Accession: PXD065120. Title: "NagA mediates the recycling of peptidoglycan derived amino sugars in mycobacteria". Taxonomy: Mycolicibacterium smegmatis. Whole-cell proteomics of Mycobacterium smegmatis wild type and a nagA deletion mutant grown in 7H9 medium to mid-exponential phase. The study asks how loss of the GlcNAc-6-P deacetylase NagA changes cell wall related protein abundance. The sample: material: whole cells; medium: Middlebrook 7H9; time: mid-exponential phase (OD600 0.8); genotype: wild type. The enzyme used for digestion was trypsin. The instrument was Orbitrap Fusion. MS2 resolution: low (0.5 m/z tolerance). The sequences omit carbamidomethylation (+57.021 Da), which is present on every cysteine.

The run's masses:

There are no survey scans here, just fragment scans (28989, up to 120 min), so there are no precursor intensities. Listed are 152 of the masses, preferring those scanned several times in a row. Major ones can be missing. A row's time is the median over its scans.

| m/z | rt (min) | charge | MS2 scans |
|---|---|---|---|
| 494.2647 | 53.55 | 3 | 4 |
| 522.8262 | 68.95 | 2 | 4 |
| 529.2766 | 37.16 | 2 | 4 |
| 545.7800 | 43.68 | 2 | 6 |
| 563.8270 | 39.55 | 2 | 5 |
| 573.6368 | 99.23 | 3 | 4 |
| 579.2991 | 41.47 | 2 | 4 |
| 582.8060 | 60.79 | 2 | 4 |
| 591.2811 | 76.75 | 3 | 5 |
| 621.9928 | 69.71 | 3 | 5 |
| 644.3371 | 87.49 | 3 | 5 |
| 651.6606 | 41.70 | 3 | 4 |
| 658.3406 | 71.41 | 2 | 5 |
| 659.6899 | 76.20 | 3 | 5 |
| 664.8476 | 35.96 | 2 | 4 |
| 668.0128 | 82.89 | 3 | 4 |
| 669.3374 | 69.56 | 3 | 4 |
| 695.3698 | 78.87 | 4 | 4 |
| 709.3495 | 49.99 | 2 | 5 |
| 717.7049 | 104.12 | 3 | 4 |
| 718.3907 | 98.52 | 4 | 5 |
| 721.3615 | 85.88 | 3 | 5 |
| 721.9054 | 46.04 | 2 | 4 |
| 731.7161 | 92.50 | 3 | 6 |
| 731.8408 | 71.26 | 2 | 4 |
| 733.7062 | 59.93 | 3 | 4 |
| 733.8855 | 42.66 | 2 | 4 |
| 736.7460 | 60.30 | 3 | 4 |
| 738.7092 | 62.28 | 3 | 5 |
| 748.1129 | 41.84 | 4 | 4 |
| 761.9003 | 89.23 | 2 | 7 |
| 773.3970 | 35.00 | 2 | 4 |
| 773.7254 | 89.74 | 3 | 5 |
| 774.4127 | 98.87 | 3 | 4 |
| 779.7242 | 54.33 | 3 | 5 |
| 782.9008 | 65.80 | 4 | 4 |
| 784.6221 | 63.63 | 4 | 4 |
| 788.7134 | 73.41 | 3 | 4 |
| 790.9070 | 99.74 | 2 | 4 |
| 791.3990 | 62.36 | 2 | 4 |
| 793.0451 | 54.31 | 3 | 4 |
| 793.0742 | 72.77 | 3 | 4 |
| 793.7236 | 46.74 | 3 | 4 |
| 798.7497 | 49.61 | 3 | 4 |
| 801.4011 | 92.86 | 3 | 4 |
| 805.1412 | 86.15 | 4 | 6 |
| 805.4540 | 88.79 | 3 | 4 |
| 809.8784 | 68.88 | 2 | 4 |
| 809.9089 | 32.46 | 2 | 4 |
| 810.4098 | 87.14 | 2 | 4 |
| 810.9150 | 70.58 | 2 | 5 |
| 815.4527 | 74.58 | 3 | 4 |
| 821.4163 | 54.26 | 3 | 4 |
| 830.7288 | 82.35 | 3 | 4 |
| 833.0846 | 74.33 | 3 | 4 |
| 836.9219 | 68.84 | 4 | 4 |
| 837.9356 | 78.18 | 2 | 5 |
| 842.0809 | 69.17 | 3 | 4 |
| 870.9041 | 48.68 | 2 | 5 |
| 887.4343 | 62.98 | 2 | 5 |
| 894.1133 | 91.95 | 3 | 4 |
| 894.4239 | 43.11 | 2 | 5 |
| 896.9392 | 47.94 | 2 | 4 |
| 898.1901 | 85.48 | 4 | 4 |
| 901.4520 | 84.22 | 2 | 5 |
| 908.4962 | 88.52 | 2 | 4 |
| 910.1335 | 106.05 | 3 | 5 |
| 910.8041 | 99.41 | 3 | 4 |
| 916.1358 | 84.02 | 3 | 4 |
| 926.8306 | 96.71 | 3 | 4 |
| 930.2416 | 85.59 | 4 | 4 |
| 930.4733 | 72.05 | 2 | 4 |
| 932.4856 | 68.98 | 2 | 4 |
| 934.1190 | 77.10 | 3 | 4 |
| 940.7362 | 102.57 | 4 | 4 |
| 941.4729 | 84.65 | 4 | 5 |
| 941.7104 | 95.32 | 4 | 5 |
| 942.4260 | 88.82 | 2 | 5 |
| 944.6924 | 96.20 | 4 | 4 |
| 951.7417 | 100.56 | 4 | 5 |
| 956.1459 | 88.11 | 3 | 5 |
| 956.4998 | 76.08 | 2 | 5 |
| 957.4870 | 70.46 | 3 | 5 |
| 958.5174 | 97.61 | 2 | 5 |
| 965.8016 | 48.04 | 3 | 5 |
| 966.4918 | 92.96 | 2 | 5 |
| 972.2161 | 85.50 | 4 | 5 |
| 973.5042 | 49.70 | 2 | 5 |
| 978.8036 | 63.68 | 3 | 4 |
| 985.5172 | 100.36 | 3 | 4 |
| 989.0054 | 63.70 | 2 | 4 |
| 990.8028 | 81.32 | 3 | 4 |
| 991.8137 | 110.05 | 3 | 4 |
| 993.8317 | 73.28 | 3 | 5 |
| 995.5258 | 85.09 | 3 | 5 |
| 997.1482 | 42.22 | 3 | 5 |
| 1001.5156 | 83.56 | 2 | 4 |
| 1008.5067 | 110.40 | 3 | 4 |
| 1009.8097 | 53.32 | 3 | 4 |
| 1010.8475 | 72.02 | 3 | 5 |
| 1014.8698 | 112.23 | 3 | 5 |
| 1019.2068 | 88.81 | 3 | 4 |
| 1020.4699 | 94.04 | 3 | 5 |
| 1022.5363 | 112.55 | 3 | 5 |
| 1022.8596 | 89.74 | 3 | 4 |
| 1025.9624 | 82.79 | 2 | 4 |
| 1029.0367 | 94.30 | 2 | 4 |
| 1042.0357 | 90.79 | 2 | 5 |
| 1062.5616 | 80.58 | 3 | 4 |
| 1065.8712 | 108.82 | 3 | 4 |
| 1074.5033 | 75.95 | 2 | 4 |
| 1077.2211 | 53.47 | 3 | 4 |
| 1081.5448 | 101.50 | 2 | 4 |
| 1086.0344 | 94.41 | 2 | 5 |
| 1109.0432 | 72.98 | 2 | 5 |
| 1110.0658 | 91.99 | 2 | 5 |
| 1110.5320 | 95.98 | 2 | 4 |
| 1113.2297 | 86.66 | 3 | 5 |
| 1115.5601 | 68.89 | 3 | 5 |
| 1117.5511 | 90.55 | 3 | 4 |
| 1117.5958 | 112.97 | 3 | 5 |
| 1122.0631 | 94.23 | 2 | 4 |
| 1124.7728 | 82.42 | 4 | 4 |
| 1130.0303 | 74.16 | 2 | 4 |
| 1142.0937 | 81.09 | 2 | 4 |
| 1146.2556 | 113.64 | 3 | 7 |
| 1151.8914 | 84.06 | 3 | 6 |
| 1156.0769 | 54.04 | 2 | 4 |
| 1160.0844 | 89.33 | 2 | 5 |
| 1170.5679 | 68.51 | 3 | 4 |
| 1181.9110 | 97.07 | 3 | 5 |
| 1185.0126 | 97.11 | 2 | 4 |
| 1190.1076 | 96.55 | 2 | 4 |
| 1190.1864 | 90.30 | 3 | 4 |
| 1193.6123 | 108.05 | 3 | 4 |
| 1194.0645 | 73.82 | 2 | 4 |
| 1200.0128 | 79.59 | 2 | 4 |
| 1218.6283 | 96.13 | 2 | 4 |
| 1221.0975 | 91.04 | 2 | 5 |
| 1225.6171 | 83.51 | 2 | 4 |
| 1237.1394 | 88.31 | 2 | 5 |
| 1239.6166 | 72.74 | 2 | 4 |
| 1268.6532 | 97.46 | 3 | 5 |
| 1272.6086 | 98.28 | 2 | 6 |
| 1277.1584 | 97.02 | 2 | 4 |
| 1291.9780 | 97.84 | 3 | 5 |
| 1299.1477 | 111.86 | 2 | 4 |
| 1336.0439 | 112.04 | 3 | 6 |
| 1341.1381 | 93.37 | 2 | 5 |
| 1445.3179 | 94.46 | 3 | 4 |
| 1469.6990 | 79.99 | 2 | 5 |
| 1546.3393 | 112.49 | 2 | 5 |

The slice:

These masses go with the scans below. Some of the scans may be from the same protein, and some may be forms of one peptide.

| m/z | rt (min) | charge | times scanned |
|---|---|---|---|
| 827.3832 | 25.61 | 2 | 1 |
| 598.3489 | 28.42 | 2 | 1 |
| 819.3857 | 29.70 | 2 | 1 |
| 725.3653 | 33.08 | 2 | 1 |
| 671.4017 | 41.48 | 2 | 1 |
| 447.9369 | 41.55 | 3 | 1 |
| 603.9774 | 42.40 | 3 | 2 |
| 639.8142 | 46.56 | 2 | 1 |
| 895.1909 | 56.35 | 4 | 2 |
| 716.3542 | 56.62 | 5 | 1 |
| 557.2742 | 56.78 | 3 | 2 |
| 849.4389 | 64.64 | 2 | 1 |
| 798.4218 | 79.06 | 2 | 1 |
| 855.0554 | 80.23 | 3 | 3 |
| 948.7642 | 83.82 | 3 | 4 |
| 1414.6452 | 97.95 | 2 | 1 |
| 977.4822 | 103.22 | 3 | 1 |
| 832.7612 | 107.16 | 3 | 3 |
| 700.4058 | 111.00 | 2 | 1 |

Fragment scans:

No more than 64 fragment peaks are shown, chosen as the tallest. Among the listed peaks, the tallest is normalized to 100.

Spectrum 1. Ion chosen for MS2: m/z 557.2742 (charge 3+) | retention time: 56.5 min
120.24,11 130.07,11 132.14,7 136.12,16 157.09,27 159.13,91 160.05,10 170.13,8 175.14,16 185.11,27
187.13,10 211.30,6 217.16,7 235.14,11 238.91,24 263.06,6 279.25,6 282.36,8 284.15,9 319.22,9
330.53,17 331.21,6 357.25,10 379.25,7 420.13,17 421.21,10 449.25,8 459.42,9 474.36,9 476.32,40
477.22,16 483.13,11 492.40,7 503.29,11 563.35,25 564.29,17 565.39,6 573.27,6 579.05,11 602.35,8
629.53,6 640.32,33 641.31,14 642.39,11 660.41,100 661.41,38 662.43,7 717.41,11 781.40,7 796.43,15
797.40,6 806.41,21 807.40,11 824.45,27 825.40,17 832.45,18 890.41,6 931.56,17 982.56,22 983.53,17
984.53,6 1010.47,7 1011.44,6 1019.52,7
Candidate: AERPGEPSWPSPFGR
Reliability: secure
From: L-cysteine:1D-myo-inositol 2-amino-2-deoxy-alpha-D-glucopyranoside ligase (mshC, A0QZY0)
Marked peaks: Imm-F at 120.24, Imm-W at 159.13, y(1) at 175.14, y(4)²⁺ at 238.91, y(5)²⁺ at 282.36, b(3) at 357.25, y(3) at 379.25, y(4) at 476.32, y(4)+i at 477.22, y(5) at 563.35, b(6) at 640.32, b(6)+i at 641.31, y(6) at 660.41, y(6)+i at 661.41, b(8)-H2O at 806.41, b(8)-H2O+i at 807.40, b(8) at 824.45, b(8)+i at 825.40, b(9) at 1010.47, b(9)+i at 1011.44

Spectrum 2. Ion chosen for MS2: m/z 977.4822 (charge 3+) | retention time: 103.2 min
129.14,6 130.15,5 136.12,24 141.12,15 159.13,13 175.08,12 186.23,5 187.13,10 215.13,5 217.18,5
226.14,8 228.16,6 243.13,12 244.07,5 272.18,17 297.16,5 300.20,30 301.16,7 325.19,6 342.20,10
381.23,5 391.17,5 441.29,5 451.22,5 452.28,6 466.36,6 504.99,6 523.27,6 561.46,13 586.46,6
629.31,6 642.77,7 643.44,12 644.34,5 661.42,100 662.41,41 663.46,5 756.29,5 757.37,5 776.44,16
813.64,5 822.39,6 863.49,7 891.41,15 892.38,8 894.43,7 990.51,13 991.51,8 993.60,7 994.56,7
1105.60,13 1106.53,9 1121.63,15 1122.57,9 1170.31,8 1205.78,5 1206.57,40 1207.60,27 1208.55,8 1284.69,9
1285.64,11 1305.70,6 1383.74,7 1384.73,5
Candidate: LWLDAGHTVQYVQNVTDVDDPLFER
Reliability: secure
From: L-cysteine:1D-myo-inositol 2-amino-2-deoxy-alpha-D-glucopyranoside ligase (mshC, A0QZY0)
Marked peaks: Imm-Y at 136.12, Imm-W at 159.13, y(1) at 175.08, y(3)²⁺ at 226.14, a(2) at 272.18, b(2) at 300.20, y(3) at 451.22, b(10)²⁺ at 561.46, b(11)²⁺ at 642.77, y(5) at 661.42, y(5)+i at 662.41, y(6) at 776.44, b(14)²⁺ at 813.64, y(7) at 891.41, y(7)+i at 892.38, b(8) at 894.43, y(8) at 990.51, y(8)+i at 991.51, b(9) at 993.60, y(9) at 1105.60, y(9)+i at 1106.53, b(10) at 1121.63, b(10)+i at 1122.57, y(10) at 1206.57, y(10)+i at 1207.60, b(11) at 1284.69, y(11) at 1305.70, b(12) at 1383.74, b(12)+i at 1384.73

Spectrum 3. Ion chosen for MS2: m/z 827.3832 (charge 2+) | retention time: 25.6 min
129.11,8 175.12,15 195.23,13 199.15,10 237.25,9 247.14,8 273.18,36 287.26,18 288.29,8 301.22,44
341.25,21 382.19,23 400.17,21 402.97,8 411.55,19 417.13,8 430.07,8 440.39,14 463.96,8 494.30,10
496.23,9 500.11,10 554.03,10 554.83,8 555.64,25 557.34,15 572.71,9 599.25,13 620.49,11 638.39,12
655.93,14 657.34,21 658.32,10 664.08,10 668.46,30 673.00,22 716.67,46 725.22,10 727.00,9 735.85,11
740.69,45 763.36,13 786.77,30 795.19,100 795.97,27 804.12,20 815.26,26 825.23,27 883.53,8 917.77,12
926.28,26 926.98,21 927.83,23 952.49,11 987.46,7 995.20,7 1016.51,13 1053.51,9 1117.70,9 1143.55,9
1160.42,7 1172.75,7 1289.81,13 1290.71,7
Candidate: HYVHTGM(+15.99)IGWDGHK
Reliability: probable
From: L-cysteine:1D-myo-inositol 2-amino-2-deoxy-alpha-D-glucopyranoside ligase (mshC, A0QZY0)
Marked peaks: y(1)-H2O at 129.11, a(2) at 273.18, b(2) at 301.22, y(3) at 341.25, b(3)-H2O at 382.19, b(3) at 400.17, b(5)-H2O at 620.49, b(5) at 638.39, y(9) at 1016.51, y(10) at 1117.70

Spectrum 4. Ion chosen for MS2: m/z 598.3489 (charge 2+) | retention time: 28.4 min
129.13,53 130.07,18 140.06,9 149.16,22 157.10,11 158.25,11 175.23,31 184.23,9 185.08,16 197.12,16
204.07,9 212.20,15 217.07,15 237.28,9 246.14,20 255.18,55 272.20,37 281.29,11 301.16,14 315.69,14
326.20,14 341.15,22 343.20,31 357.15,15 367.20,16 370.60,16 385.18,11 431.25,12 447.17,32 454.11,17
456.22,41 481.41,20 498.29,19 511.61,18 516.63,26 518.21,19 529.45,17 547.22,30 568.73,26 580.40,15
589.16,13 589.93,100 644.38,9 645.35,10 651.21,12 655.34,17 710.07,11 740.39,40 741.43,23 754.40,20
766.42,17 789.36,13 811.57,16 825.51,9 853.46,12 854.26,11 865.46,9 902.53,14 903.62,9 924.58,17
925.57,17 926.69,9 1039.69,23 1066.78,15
Candidate: RLADAGAVVAPR
Reliability: secure
From: asparaginase (ansA, I7FDG6)
Marked peaks: a(1) at 129.13, y(1)-H2O at 157.10, y(1) at 175.23, y(2)-NH3 at 255.18, y(2) at 272.20, y(3)-NH3 at 326.20, b(3) at 341.15, y(3) at 343.20, b(4) at 456.22, b(7) at 655.34, y(8) at 740.39, y(8)+i at 741.43, b(8) at 754.40, a(9) at 825.51, b(9) at 853.46, b(10) at 924.58, y(11) at 1039.69

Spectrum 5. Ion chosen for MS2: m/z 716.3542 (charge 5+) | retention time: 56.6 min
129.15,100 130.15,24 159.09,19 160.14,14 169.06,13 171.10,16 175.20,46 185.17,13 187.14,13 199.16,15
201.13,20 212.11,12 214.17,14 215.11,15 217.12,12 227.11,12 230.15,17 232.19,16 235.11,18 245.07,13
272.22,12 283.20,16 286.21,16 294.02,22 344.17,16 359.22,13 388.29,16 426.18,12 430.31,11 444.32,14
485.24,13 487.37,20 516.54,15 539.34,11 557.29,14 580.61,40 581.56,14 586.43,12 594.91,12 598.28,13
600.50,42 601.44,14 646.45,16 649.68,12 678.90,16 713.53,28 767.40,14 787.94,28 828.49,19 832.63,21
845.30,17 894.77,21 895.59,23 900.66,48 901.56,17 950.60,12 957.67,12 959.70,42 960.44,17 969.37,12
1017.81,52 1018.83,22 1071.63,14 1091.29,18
Candidate: IGTGLDIQGGGSDLIFPHHEYSAAHAESVTGERR
Reliability: probable
From: L-cysteine:1D-myo-inositol 2-amino-2-deoxy-alpha-D-glucopyranoside ligase (mshC, A0QZY0)
Marked peaks: b(2) at 171.10, y(1) at 175.20, b(3) at 272.22, y(6)²⁺ at 359.22, b(6)-H2O at 539.34, b(6) at 557.29, y(18)³⁺ at 678.90, y(14)²⁺ at 767.40, y(16)²⁺ at 900.66, b(11) or y(17)²⁺ at 969.37, y(18)²⁺ at 1017.81, y(19)²⁺ at 1091.29

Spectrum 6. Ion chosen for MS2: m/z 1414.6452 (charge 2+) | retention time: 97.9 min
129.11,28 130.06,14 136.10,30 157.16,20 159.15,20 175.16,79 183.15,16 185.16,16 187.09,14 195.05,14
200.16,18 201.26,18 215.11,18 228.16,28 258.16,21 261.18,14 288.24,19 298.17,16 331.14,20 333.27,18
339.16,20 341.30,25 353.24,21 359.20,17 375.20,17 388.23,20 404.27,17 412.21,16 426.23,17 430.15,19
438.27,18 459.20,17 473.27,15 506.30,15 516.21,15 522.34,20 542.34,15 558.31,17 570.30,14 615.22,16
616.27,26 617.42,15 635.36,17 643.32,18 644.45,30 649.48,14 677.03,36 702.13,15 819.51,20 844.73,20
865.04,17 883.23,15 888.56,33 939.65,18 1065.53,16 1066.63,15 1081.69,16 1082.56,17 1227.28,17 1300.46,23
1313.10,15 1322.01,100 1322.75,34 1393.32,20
Candidate: ADATAQFGYESGYDRDTMLTLFAER
Reliability: probable
From: L-cysteine:1D-myo-inositol 2-amino-2-deoxy-alpha-D-glucopyranoside ligase (mshC, A0QZY0)
Marked peaks: Imm-Y at 136.10, y(1)-H2O at 157.16, a(2) at 159.15, y(1) at 175.16, b(2) at 187.09, b(3) at 258.16, a(4) at 331.14, b(4)-H2O at 341.30, b(4) at 359.20, y(3) at 375.20, b(5)-H2O at 412.21, b(5) at 430.15, y(4) at 522.34, b(6) at 558.31, y(5) at 635.36, y(14)²⁺ at 844.73, y(9) at 1081.69, y(23)²⁺ at 1322.01

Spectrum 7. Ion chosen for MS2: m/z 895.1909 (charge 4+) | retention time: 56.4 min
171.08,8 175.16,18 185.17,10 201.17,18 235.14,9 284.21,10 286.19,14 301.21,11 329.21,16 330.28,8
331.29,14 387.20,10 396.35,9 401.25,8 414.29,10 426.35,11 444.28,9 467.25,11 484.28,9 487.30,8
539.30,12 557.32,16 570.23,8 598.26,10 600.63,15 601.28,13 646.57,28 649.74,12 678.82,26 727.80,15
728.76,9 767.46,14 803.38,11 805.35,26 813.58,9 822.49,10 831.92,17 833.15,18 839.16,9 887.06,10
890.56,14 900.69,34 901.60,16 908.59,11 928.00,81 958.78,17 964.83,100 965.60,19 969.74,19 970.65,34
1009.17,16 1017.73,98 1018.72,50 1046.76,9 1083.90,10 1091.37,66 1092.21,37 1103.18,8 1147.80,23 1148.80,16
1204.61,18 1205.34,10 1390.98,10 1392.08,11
The same neutral mass as scan 5, in a different charge state and at about the same time. Recurring here: that scan's b(2), b(6), y(1), y(14)²⁺, y(16)²⁺, y(18)²⁺, y(18)³⁺ and y(19)²⁺.
Candidate: IGTGLDIQGGGSDLIFPHHEYSAAHAESVTGERR
Reliability: secure
From: L-cysteine:1D-myo-inositol 2-amino-2-deoxy-alpha-D-glucopyranoside ligase (mshC, A0QZY0)
Marked peaks: b(2) at 171.08, y(1) at 175.16, b(4) at 329.21, y(2) at 331.29, a(5) at 414.29, y(8)²⁺ at 467.25, b(6)-H2O at 539.30, b(6) at 557.32, y(5)-NH3 at 601.28, y(17)³⁺ at 646.57, y(18)³⁺ at 678.82, y(14)²⁺ at 767.46, y(21)³⁺ at 803.38, y(15)²⁺ at 831.92, y(16)²⁺ at 900.69, y(25)³⁺ at 908.59, b(19)²⁺ at 958.78, y(18)²⁺ at 1017.73, y(19)²⁺ at 1091.37, y(31)³⁺ at 1103.18, y(20)²⁺ at 1147.80, y(26)²⁺ at 1390.98

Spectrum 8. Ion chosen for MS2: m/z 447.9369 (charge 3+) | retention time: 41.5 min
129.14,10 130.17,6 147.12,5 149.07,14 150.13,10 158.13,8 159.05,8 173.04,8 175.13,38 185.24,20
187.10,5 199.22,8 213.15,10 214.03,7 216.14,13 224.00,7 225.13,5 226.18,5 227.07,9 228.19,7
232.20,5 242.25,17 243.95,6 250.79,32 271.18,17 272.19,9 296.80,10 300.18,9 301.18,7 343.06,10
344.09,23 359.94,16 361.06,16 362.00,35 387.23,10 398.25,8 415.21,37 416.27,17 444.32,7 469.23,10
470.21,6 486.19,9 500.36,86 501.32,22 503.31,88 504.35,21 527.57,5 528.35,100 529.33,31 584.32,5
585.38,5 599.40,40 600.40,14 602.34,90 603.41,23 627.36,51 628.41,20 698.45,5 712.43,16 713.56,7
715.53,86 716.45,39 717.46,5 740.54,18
Candidate: SRGNLVLVSQLR
Reliability: secure
From: L-cysteine:1D-myo-inositol 2-amino-2-deoxy-alpha-D-glucopyranoside ligase (mshC, A0QZY0)
Marked peaks: y(1)-NH3 at 158.13, y(1) at 175.13, a(2) at 216.14, y(2)-NH3 at 271.18, a(4) at 387.23, y(3)-H2O or b(4)-NH3 at 398.25, b(4) at 415.21, y(3) at 416.27, y(4) at 503.31, y(4)+i at 504.35, y(5)-NH3 at 585.38, y(5) at 602.34, y(5)+i at 603.41, b(6) at 627.36, b(6)+i at 628.41, y(6)-NH3 at 698.45, y(6) at 715.53, y(6)+i at 716.45, b(7) at 740.54

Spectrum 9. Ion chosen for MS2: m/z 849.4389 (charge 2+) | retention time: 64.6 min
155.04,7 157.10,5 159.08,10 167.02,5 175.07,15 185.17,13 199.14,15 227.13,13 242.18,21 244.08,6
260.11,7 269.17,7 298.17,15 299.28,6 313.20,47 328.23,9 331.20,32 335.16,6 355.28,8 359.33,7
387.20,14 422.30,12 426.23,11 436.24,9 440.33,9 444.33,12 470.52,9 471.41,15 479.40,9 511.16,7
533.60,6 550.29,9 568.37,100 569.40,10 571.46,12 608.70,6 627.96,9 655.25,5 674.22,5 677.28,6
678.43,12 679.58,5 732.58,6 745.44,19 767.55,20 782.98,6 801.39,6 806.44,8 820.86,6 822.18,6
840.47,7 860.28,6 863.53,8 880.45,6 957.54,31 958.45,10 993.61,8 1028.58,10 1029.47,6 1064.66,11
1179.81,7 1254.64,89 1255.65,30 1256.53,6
Candidate: SATALPEAPDATDVIAR
Reliability: secure
From: L-cysteine:1D-myo-inositol 2-amino-2-deoxy-alpha-D-glucopyranoside ligase (mshC, A0QZY0)
Marked peaks: y(1)-H2O at 157.10, b(2) at 159.08, y(1) at 175.07, b(3)-H2O at 242.18, b(3) at 260.11, b(4)-H2O at 313.20, b(4) at 331.20, y(3) at 359.33, b(5)-H2O at 426.23, y(4)-H2O at 440.33, b(5) at 444.33, y(9)-H2O²⁺ at 470.52, y(9)²⁺ at 479.40, y(12)²⁺ at 627.96, y(7) at 745.44, p-H2O²⁺ at 840.47, y(9) at 957.54, y(9)+i at 958.45, y(10) at 1028.58, y(10)+i at 1029.47, y(12) at 1254.64, y(12)+i at 1255.65

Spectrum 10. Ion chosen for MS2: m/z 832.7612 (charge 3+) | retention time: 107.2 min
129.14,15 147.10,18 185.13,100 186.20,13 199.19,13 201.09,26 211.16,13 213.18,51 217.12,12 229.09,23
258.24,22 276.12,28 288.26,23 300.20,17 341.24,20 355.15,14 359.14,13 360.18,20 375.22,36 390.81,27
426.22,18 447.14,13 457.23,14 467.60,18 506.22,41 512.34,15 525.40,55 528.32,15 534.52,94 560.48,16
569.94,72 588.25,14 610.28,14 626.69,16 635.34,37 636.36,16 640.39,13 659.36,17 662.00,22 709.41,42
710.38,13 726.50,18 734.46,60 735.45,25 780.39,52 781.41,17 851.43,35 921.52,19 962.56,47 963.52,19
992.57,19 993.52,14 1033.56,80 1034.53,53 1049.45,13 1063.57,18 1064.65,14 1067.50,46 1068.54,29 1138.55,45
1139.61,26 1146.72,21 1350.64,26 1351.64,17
Candidate: VLPPHDYVAATDAIAEVVEMVEK
Reliability: secure
From: L-cysteine:1D-myo-inositol 2-amino-2-deoxy-alpha-D-glucopyranoside ligase (mshC, A0QZY0)
Marked peaks: y(1)-H2O at 129.14, y(1) at 147.10, a(2) at 185.13, b(2) at 213.18, y(2)-H2O at 258.24, y(2) at 276.12, y(3) at 375.22, y(4) at 506.22, y(5) at 635.34, y(5)+i at 636.36, b(12)²⁺ at 640.39, b(6) at 659.36, y(6) at 734.46, y(6)+i at 735.45, b(8) at 921.52, y(8) at 962.56, y(8)+i at 963.52, b(9) at 992.57, b(9)+i at 993.52, y(9) at 1033.56, y(9)+i at 1034.53, b(10) at 1063.57, b(10)+i at 1064.65, y(10) at 1146.72, b(13) at 1350.64, b(13)+i at 1351.64

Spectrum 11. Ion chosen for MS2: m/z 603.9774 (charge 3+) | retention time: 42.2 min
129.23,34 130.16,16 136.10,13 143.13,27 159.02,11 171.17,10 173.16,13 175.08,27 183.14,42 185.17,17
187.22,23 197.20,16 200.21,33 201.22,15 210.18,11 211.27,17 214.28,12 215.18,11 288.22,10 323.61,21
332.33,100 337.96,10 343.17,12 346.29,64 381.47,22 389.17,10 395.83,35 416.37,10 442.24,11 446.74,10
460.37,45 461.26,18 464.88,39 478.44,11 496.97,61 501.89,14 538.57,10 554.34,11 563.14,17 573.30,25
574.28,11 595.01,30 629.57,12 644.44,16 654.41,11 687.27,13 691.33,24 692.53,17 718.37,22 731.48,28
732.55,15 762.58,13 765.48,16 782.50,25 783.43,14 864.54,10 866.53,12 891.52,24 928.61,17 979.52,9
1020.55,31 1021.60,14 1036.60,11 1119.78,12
Candidate: GRPGWHVECSAIALTR
Reliability: secure
From: L-cysteine:1D-myo-inositol 2-amino-2-deoxy-alpha-D-glucopyranoside ligase (mshC, A0QZY0)
Marked peaks: Imm-W at 159.02, y(1) at 175.08, b(2) at 214.28, b(6)²⁺ at 346.29, y(3) at 389.17, b(7)²⁺ at 395.83, y(8)²⁺ at 446.74, y(4) at 460.37, y(4)+i at 461.26, b(5) at 554.34, y(5) at 573.30, y(5)+i at 574.28, y(6) at 644.44, b(6) at 691.33, y(7) at 731.48, y(7)+i at 732.55, y(8) at 891.52, y(9) at 1020.55, y(9)+i at 1021.60

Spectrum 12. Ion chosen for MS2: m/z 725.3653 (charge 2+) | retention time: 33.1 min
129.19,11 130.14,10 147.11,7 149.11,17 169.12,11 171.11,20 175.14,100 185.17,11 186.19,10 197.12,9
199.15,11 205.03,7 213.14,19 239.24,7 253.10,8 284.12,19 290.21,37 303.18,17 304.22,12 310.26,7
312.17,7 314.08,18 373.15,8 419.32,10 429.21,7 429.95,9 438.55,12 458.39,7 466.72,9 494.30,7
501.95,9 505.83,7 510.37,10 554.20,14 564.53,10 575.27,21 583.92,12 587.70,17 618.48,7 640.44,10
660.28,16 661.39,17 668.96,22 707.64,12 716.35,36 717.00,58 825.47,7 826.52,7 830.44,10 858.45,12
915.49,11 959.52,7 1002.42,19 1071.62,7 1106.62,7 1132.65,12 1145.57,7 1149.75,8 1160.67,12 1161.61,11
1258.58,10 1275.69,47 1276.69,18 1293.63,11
Candidate: LGLFSGHYREDR
Reliability: secure
From: L-cysteine:1D-myo-inositol 2-amino-2-deoxy-alpha-D-glucopyranoside ligase (mshC, A0QZY0)
Marked peaks: b(2) at 171.11, y(1) at 175.14, b(3) at 284.12, y(2) at 290.21, y(3) at 419.32, y(7)²⁺ at 466.72, y(8)²⁺ at 510.37, y(4) or b(6) at 575.27, y(9)²⁺ at 583.92, y(10)²⁺ at 640.44, y(11)²⁺ at 668.96, p-H2O²⁺ at 716.35, y(6)-NH3 or b(8)-NH3 at 858.45, y(8)-NH3 at 1002.42, b(10) at 1160.67, b(10)+i at 1161.61, b(11)-NH3 at 1258.58, b(11) at 1275.69, b(11)+i at 1276.69

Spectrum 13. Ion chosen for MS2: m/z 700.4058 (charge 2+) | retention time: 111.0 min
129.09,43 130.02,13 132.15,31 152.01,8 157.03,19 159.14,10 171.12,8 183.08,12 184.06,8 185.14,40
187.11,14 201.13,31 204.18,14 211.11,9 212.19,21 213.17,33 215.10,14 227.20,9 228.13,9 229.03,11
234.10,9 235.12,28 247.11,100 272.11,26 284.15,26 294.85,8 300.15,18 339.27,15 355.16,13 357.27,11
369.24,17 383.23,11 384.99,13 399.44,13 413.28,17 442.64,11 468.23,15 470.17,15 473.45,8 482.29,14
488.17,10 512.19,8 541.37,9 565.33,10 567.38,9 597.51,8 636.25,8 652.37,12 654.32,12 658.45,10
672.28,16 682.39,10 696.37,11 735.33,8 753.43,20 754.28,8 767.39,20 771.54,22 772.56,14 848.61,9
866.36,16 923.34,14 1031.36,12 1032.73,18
Candidate: LVATTVDALLGVDL
Reliability: probable
From: L-cysteine:1D-myo-inositol 2-amino-2-deoxy-alpha-D-glucopyranoside ligase (mshC, A0QZY0)
Marked peaks: y(1) at 132.15, a(2) at 185.14, b(2) at 213.17, y(2) at 247.11, b(3) at 284.15, a(4) at 357.27, b(5)-H2O at 468.23, b(6)-H2O at 567.38, b(7)-H2O or y(7)-H2O at 682.39, b(8)-H2O at 753.43, b(8)-H2O+i at 754.28, b(8) at 771.54, b(8)+i at 772.56

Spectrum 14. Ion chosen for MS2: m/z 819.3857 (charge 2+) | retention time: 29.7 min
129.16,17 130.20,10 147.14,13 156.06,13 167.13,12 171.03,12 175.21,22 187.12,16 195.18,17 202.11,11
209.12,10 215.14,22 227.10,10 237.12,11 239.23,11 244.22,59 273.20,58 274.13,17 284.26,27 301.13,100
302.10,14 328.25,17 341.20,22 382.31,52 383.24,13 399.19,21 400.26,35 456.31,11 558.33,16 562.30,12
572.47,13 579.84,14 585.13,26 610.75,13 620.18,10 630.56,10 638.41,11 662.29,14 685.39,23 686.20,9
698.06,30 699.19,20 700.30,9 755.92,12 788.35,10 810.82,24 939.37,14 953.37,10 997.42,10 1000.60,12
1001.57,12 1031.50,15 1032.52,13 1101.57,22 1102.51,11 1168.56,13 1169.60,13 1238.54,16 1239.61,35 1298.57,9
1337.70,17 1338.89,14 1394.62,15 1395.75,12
Against scan 3, the neutral mass is about 15.99 Da lighter. Shared peaks include scan 3's b(2), b(3), b(5) and y(3). Moved by the same mass: scan 3's y(9) to 1000.60, y(10) to 1101.57.
Candidate: HYVHTGMIGWDGHK
Reliability: secure
From: L-cysteine:1D-myo-inositol 2-amino-2-deoxy-alpha-D-glucopyranoside ligase (mshC, A0QZY0)
Marked peaks: y(1)-H2O at 129.16, y(1) at 147.14, a(2) at 273.20, y(2) at 284.26, b(2) at 301.13, y(3) at 341.20, b(3)-H2O at 382.31, b(3)-H2O+i at 383.24, b(3) at 400.26, y(4) at 456.31, b(5) at 638.41, b(8) at 939.37, y(9) at 1000.60, y(10) at 1101.57, y(10)+i at 1102.51, y(11) at 1238.54, y(12) at 1337.70, y(12)+i at 1338.89

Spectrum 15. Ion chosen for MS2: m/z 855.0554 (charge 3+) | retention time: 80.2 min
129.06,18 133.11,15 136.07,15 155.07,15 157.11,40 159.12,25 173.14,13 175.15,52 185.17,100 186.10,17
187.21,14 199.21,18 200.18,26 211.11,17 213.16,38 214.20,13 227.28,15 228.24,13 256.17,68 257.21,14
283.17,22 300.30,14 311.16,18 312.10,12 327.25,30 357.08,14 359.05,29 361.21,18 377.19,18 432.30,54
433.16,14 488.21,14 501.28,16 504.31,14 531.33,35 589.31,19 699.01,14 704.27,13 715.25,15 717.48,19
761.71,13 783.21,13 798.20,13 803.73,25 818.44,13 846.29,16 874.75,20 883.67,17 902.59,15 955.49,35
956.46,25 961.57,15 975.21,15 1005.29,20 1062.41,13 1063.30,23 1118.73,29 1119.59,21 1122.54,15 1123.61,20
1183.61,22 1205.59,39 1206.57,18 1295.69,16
Candidate: ALAALDGWCTDALSYGGHDTESPR
Reliability: secure
From: L-cysteine:1D-myo-inositol 2-amino-2-deoxy-alpha-D-glucopyranoside ligase (mshC, A0QZY0)
Marked peaks: Imm-Y at 136.07, y(1)-H2O or a(2) at 157.11, Imm-W at 159.12, y(1) at 175.15, b(2) at 185.17, b(3) at 256.17, b(4) at 327.25, y(4) at 488.21, y(5) at 589.31, y(6) at 704.27, y(15)²⁺ at 803.73, y(16)²⁺ at 883.67, y(9) at 955.49, y(9)+i at 956.46, y(18)²⁺ at 1005.29, y(19)²⁺ at 1062.41, y(11) at 1205.59, y(11)+i at 1206.57

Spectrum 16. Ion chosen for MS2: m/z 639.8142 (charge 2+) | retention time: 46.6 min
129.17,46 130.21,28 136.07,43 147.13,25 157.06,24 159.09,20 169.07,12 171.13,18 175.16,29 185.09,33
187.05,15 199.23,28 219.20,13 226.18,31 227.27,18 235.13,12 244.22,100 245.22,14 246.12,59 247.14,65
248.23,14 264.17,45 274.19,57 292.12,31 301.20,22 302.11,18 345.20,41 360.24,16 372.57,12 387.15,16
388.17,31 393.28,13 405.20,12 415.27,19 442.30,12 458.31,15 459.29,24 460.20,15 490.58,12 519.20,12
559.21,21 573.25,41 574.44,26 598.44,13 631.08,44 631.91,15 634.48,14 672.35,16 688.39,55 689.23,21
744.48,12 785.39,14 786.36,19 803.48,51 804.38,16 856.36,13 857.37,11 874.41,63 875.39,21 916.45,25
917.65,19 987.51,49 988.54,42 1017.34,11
Candidate: QYLADDLDTPK
Reliability: secure
From: L-cysteine:1D-myo-inositol 2-amino-2-deoxy-alpha-D-glucopyranoside ligase (mshC, A0QZY0)
Marked peaks: y(1)-H2O at 129.17, Imm-Y at 136.07, y(1) at 147.13, y(2)-H2O at 226.18, y(2) at 244.22, a(2) at 264.17, b(2)-H2O at 274.19, b(2) at 292.12, y(3) at 345.20, b(3)-H2O at 387.15, b(3)-NH3 at 388.17, b(3) at 405.20, b(4)-H2O at 458.31, b(4)-NH3 at 459.29, y(5) at 573.25, p-H2O²⁺ at 631.08, y(6) at 688.39, y(6)+i at 689.23, y(7)-H2O at 785.39, y(7)-NH3 at 786.36, y(7) at 803.48, y(7)+i at 804.38, y(8) at 874.41, y(8)+i at 875.39, b(8)-H2O at 916.45, b(8)-H2O+i at 917.65, y(9) at 987.51

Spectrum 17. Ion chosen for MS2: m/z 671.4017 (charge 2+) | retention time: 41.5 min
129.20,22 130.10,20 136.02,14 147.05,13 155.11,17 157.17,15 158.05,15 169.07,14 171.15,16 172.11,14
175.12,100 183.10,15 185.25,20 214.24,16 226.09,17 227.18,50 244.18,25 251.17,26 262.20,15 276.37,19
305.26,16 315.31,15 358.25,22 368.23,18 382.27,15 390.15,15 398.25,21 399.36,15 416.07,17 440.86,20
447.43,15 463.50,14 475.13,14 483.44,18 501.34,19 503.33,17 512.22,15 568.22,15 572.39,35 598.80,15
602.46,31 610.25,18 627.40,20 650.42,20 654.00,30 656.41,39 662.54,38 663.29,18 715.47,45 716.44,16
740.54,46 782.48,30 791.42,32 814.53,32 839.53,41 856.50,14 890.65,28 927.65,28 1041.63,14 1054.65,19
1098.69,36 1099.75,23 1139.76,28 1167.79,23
Same neutral mass as scan 8, in a different charge state and at about the same time. The peaks in common include scan 8's b(6), b(7), y(1), y(4), y(5) and y(6).
Candidate: SRGNLVLVSQLR
Reliability: secure
From: L-cysteine:1D-myo-inositol 2-amino-2-deoxy-alpha-D-glucopyranoside ligase (mshC, A0QZY0)
Marked peaks: y(1)-H2O at 157.17, y(1) at 175.12, b(2)-H2O at 226.09, b(2)-NH3 at 227.18, b(2) at 244.18, y(6)²⁺ at 358.25, b(4)-NH3 or y(3)-H2O at 398.25, y(4) at 503.33, y(5) at 602.46, b(6) at 627.40, p-H2O²⁺ at 662.54, y(6) at 715.47, y(6)+i at 716.44, b(7) at 740.54, y(7) at 814.53, b(8) at 839.53, y(8) at 927.65, y(9) at 1041.63, b(10) at 1054.65, y(10) at 1098.69, y(10)+i at 1099.75, a(11) at 1139.76, b(11) at 1167.79

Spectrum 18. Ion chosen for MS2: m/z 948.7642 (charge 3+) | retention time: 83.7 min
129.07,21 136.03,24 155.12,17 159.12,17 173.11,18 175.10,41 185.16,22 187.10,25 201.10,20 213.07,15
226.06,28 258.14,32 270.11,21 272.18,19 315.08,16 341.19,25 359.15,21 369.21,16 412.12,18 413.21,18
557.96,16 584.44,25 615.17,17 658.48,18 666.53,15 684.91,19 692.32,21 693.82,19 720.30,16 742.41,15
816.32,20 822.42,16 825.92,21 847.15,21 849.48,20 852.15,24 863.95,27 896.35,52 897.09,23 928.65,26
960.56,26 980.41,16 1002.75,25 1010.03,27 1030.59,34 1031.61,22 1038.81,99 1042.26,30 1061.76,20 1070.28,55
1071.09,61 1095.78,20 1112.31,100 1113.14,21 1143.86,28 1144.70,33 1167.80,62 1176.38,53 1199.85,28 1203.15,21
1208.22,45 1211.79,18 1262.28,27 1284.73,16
Relative to scan 6, this peptide measures about 15.99 Da heavier. Recurring here: scan 6's b(2), b(3), b(4) and y(1).
Candidate: ADATAQFGYESGYDRDTM(+15.99)LTLFAER
Reliability: secure
From: L-cysteine:1D-myo-inositol 2-amino-2-deoxy-alpha-D-glucopyranoside ligase (mshC, A0QZY0)
Marked peaks: Imm-Y at 136.03, a(2) at 159.12, y(1) at 175.10, b(2) at 187.10, b(3) at 258.14, b(4)-H2O at 341.19, b(4) at 359.15, b(5)-H2O at 412.12, y(11)²⁺ at 684.91, y(12)²⁺ at 742.41, y(7) at 849.48, y(15)²⁺ at 896.35, y(16)²⁺ at 960.56, y(17)²⁺ at 1042.26, y(18)²⁺ at 1070.28, y(20)²⁺ at 1208.22, b(23)-H2O²⁺ at 1262.28

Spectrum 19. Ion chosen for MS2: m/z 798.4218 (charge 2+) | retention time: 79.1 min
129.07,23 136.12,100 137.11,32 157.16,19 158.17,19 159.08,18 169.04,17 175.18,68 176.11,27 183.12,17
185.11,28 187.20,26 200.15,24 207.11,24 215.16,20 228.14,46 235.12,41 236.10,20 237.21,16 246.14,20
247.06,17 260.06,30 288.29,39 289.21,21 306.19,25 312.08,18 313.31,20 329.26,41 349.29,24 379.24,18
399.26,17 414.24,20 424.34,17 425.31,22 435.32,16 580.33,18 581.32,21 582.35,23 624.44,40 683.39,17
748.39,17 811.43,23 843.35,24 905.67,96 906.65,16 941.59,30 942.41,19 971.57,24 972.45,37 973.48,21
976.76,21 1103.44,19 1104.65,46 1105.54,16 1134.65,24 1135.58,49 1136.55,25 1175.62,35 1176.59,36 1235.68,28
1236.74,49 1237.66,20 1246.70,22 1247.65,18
Candidate: MQSWSAPAIPVVPGR
Reliability: probable
From: L-cysteine:1D-myo-inositol 2-amino-2-deoxy-alpha-D-glucopyranoside ligase (mshC, A0QZY0)
Marked peaks: y(1)-H2O at 157.16, y(1) at 175.18, y(2)-NH3 at 215.16, b(2) at 260.06, y(3) at 329.26, y(6) at 624.44, y(9) at 905.67, y(9)+i at 906.65, b(9) at 972.45, b(9)+i at 973.48, y(10) at 976.76

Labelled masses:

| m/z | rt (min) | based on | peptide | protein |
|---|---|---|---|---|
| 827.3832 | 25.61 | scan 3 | HYVHTGM(+15.99)IGWDGHK | mshC |
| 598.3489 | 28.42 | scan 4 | RLADAGAVVAPR | ansA |
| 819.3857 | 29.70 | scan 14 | HYVHTGMIGWDGHK | mshC |
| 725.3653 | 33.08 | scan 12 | LGLFSGHYREDR | mshC |
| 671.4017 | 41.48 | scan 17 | SRGNLVLVSQLR | mshC |
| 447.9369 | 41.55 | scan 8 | SRGNLVLVSQLR | mshC |
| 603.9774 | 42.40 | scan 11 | GRPGWHVECSAIALTR | mshC |
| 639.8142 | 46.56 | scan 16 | QYLADDLDTPK | mshC |
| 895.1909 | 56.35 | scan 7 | IGTGLDIQGGGSDLIFPHHEYSAAHAESVTGERR | mshC |
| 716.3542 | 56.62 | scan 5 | IGTGLDIQGGGSDLIFPHHEYSAAHAESVTGERR | mshC |
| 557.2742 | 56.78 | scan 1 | AERPGEPSWPSPFGR | mshC |
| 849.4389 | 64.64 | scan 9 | SATALPEAPDATDVIAR | mshC |
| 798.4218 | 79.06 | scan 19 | MQSWSAPAIPVVPGR | mshC |
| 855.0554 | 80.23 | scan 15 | ALAALDGWCTDALSYGGHDTESPR | mshC |
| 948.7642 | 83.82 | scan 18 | ADATAQFGYESGYDRDTM(+15.99)LTLFAER | mshC |
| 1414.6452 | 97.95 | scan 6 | ADATAQFGYESGYDRDTMLTLFAER | mshC |
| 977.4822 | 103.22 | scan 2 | LWLDAGHTVQYVQNVTDVDDPLFER | mshC |
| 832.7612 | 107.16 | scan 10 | VLPPHDYVAATDAIAEVVEMVEK | mshC |
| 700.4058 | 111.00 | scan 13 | LVATTVDALLGVDL | mshC |

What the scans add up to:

- Scans 1, 2, 3, 5, 6, 7, 8, 9, 10, 11, 12, 13, 14, 15, 16, 17, 18 and 19: 14 peptides of L-cysteine:1D-myo-inositol 2-amino-2-deoxy-alpha-D-glucopyranoside ligase (mshC, A0QZY0). These scans cover residues 1-15, 68-92, 120-142, 164-188, 208-272, 276-289, 293-304, 315-326, 345-361 and 364-412 of its 412 residues.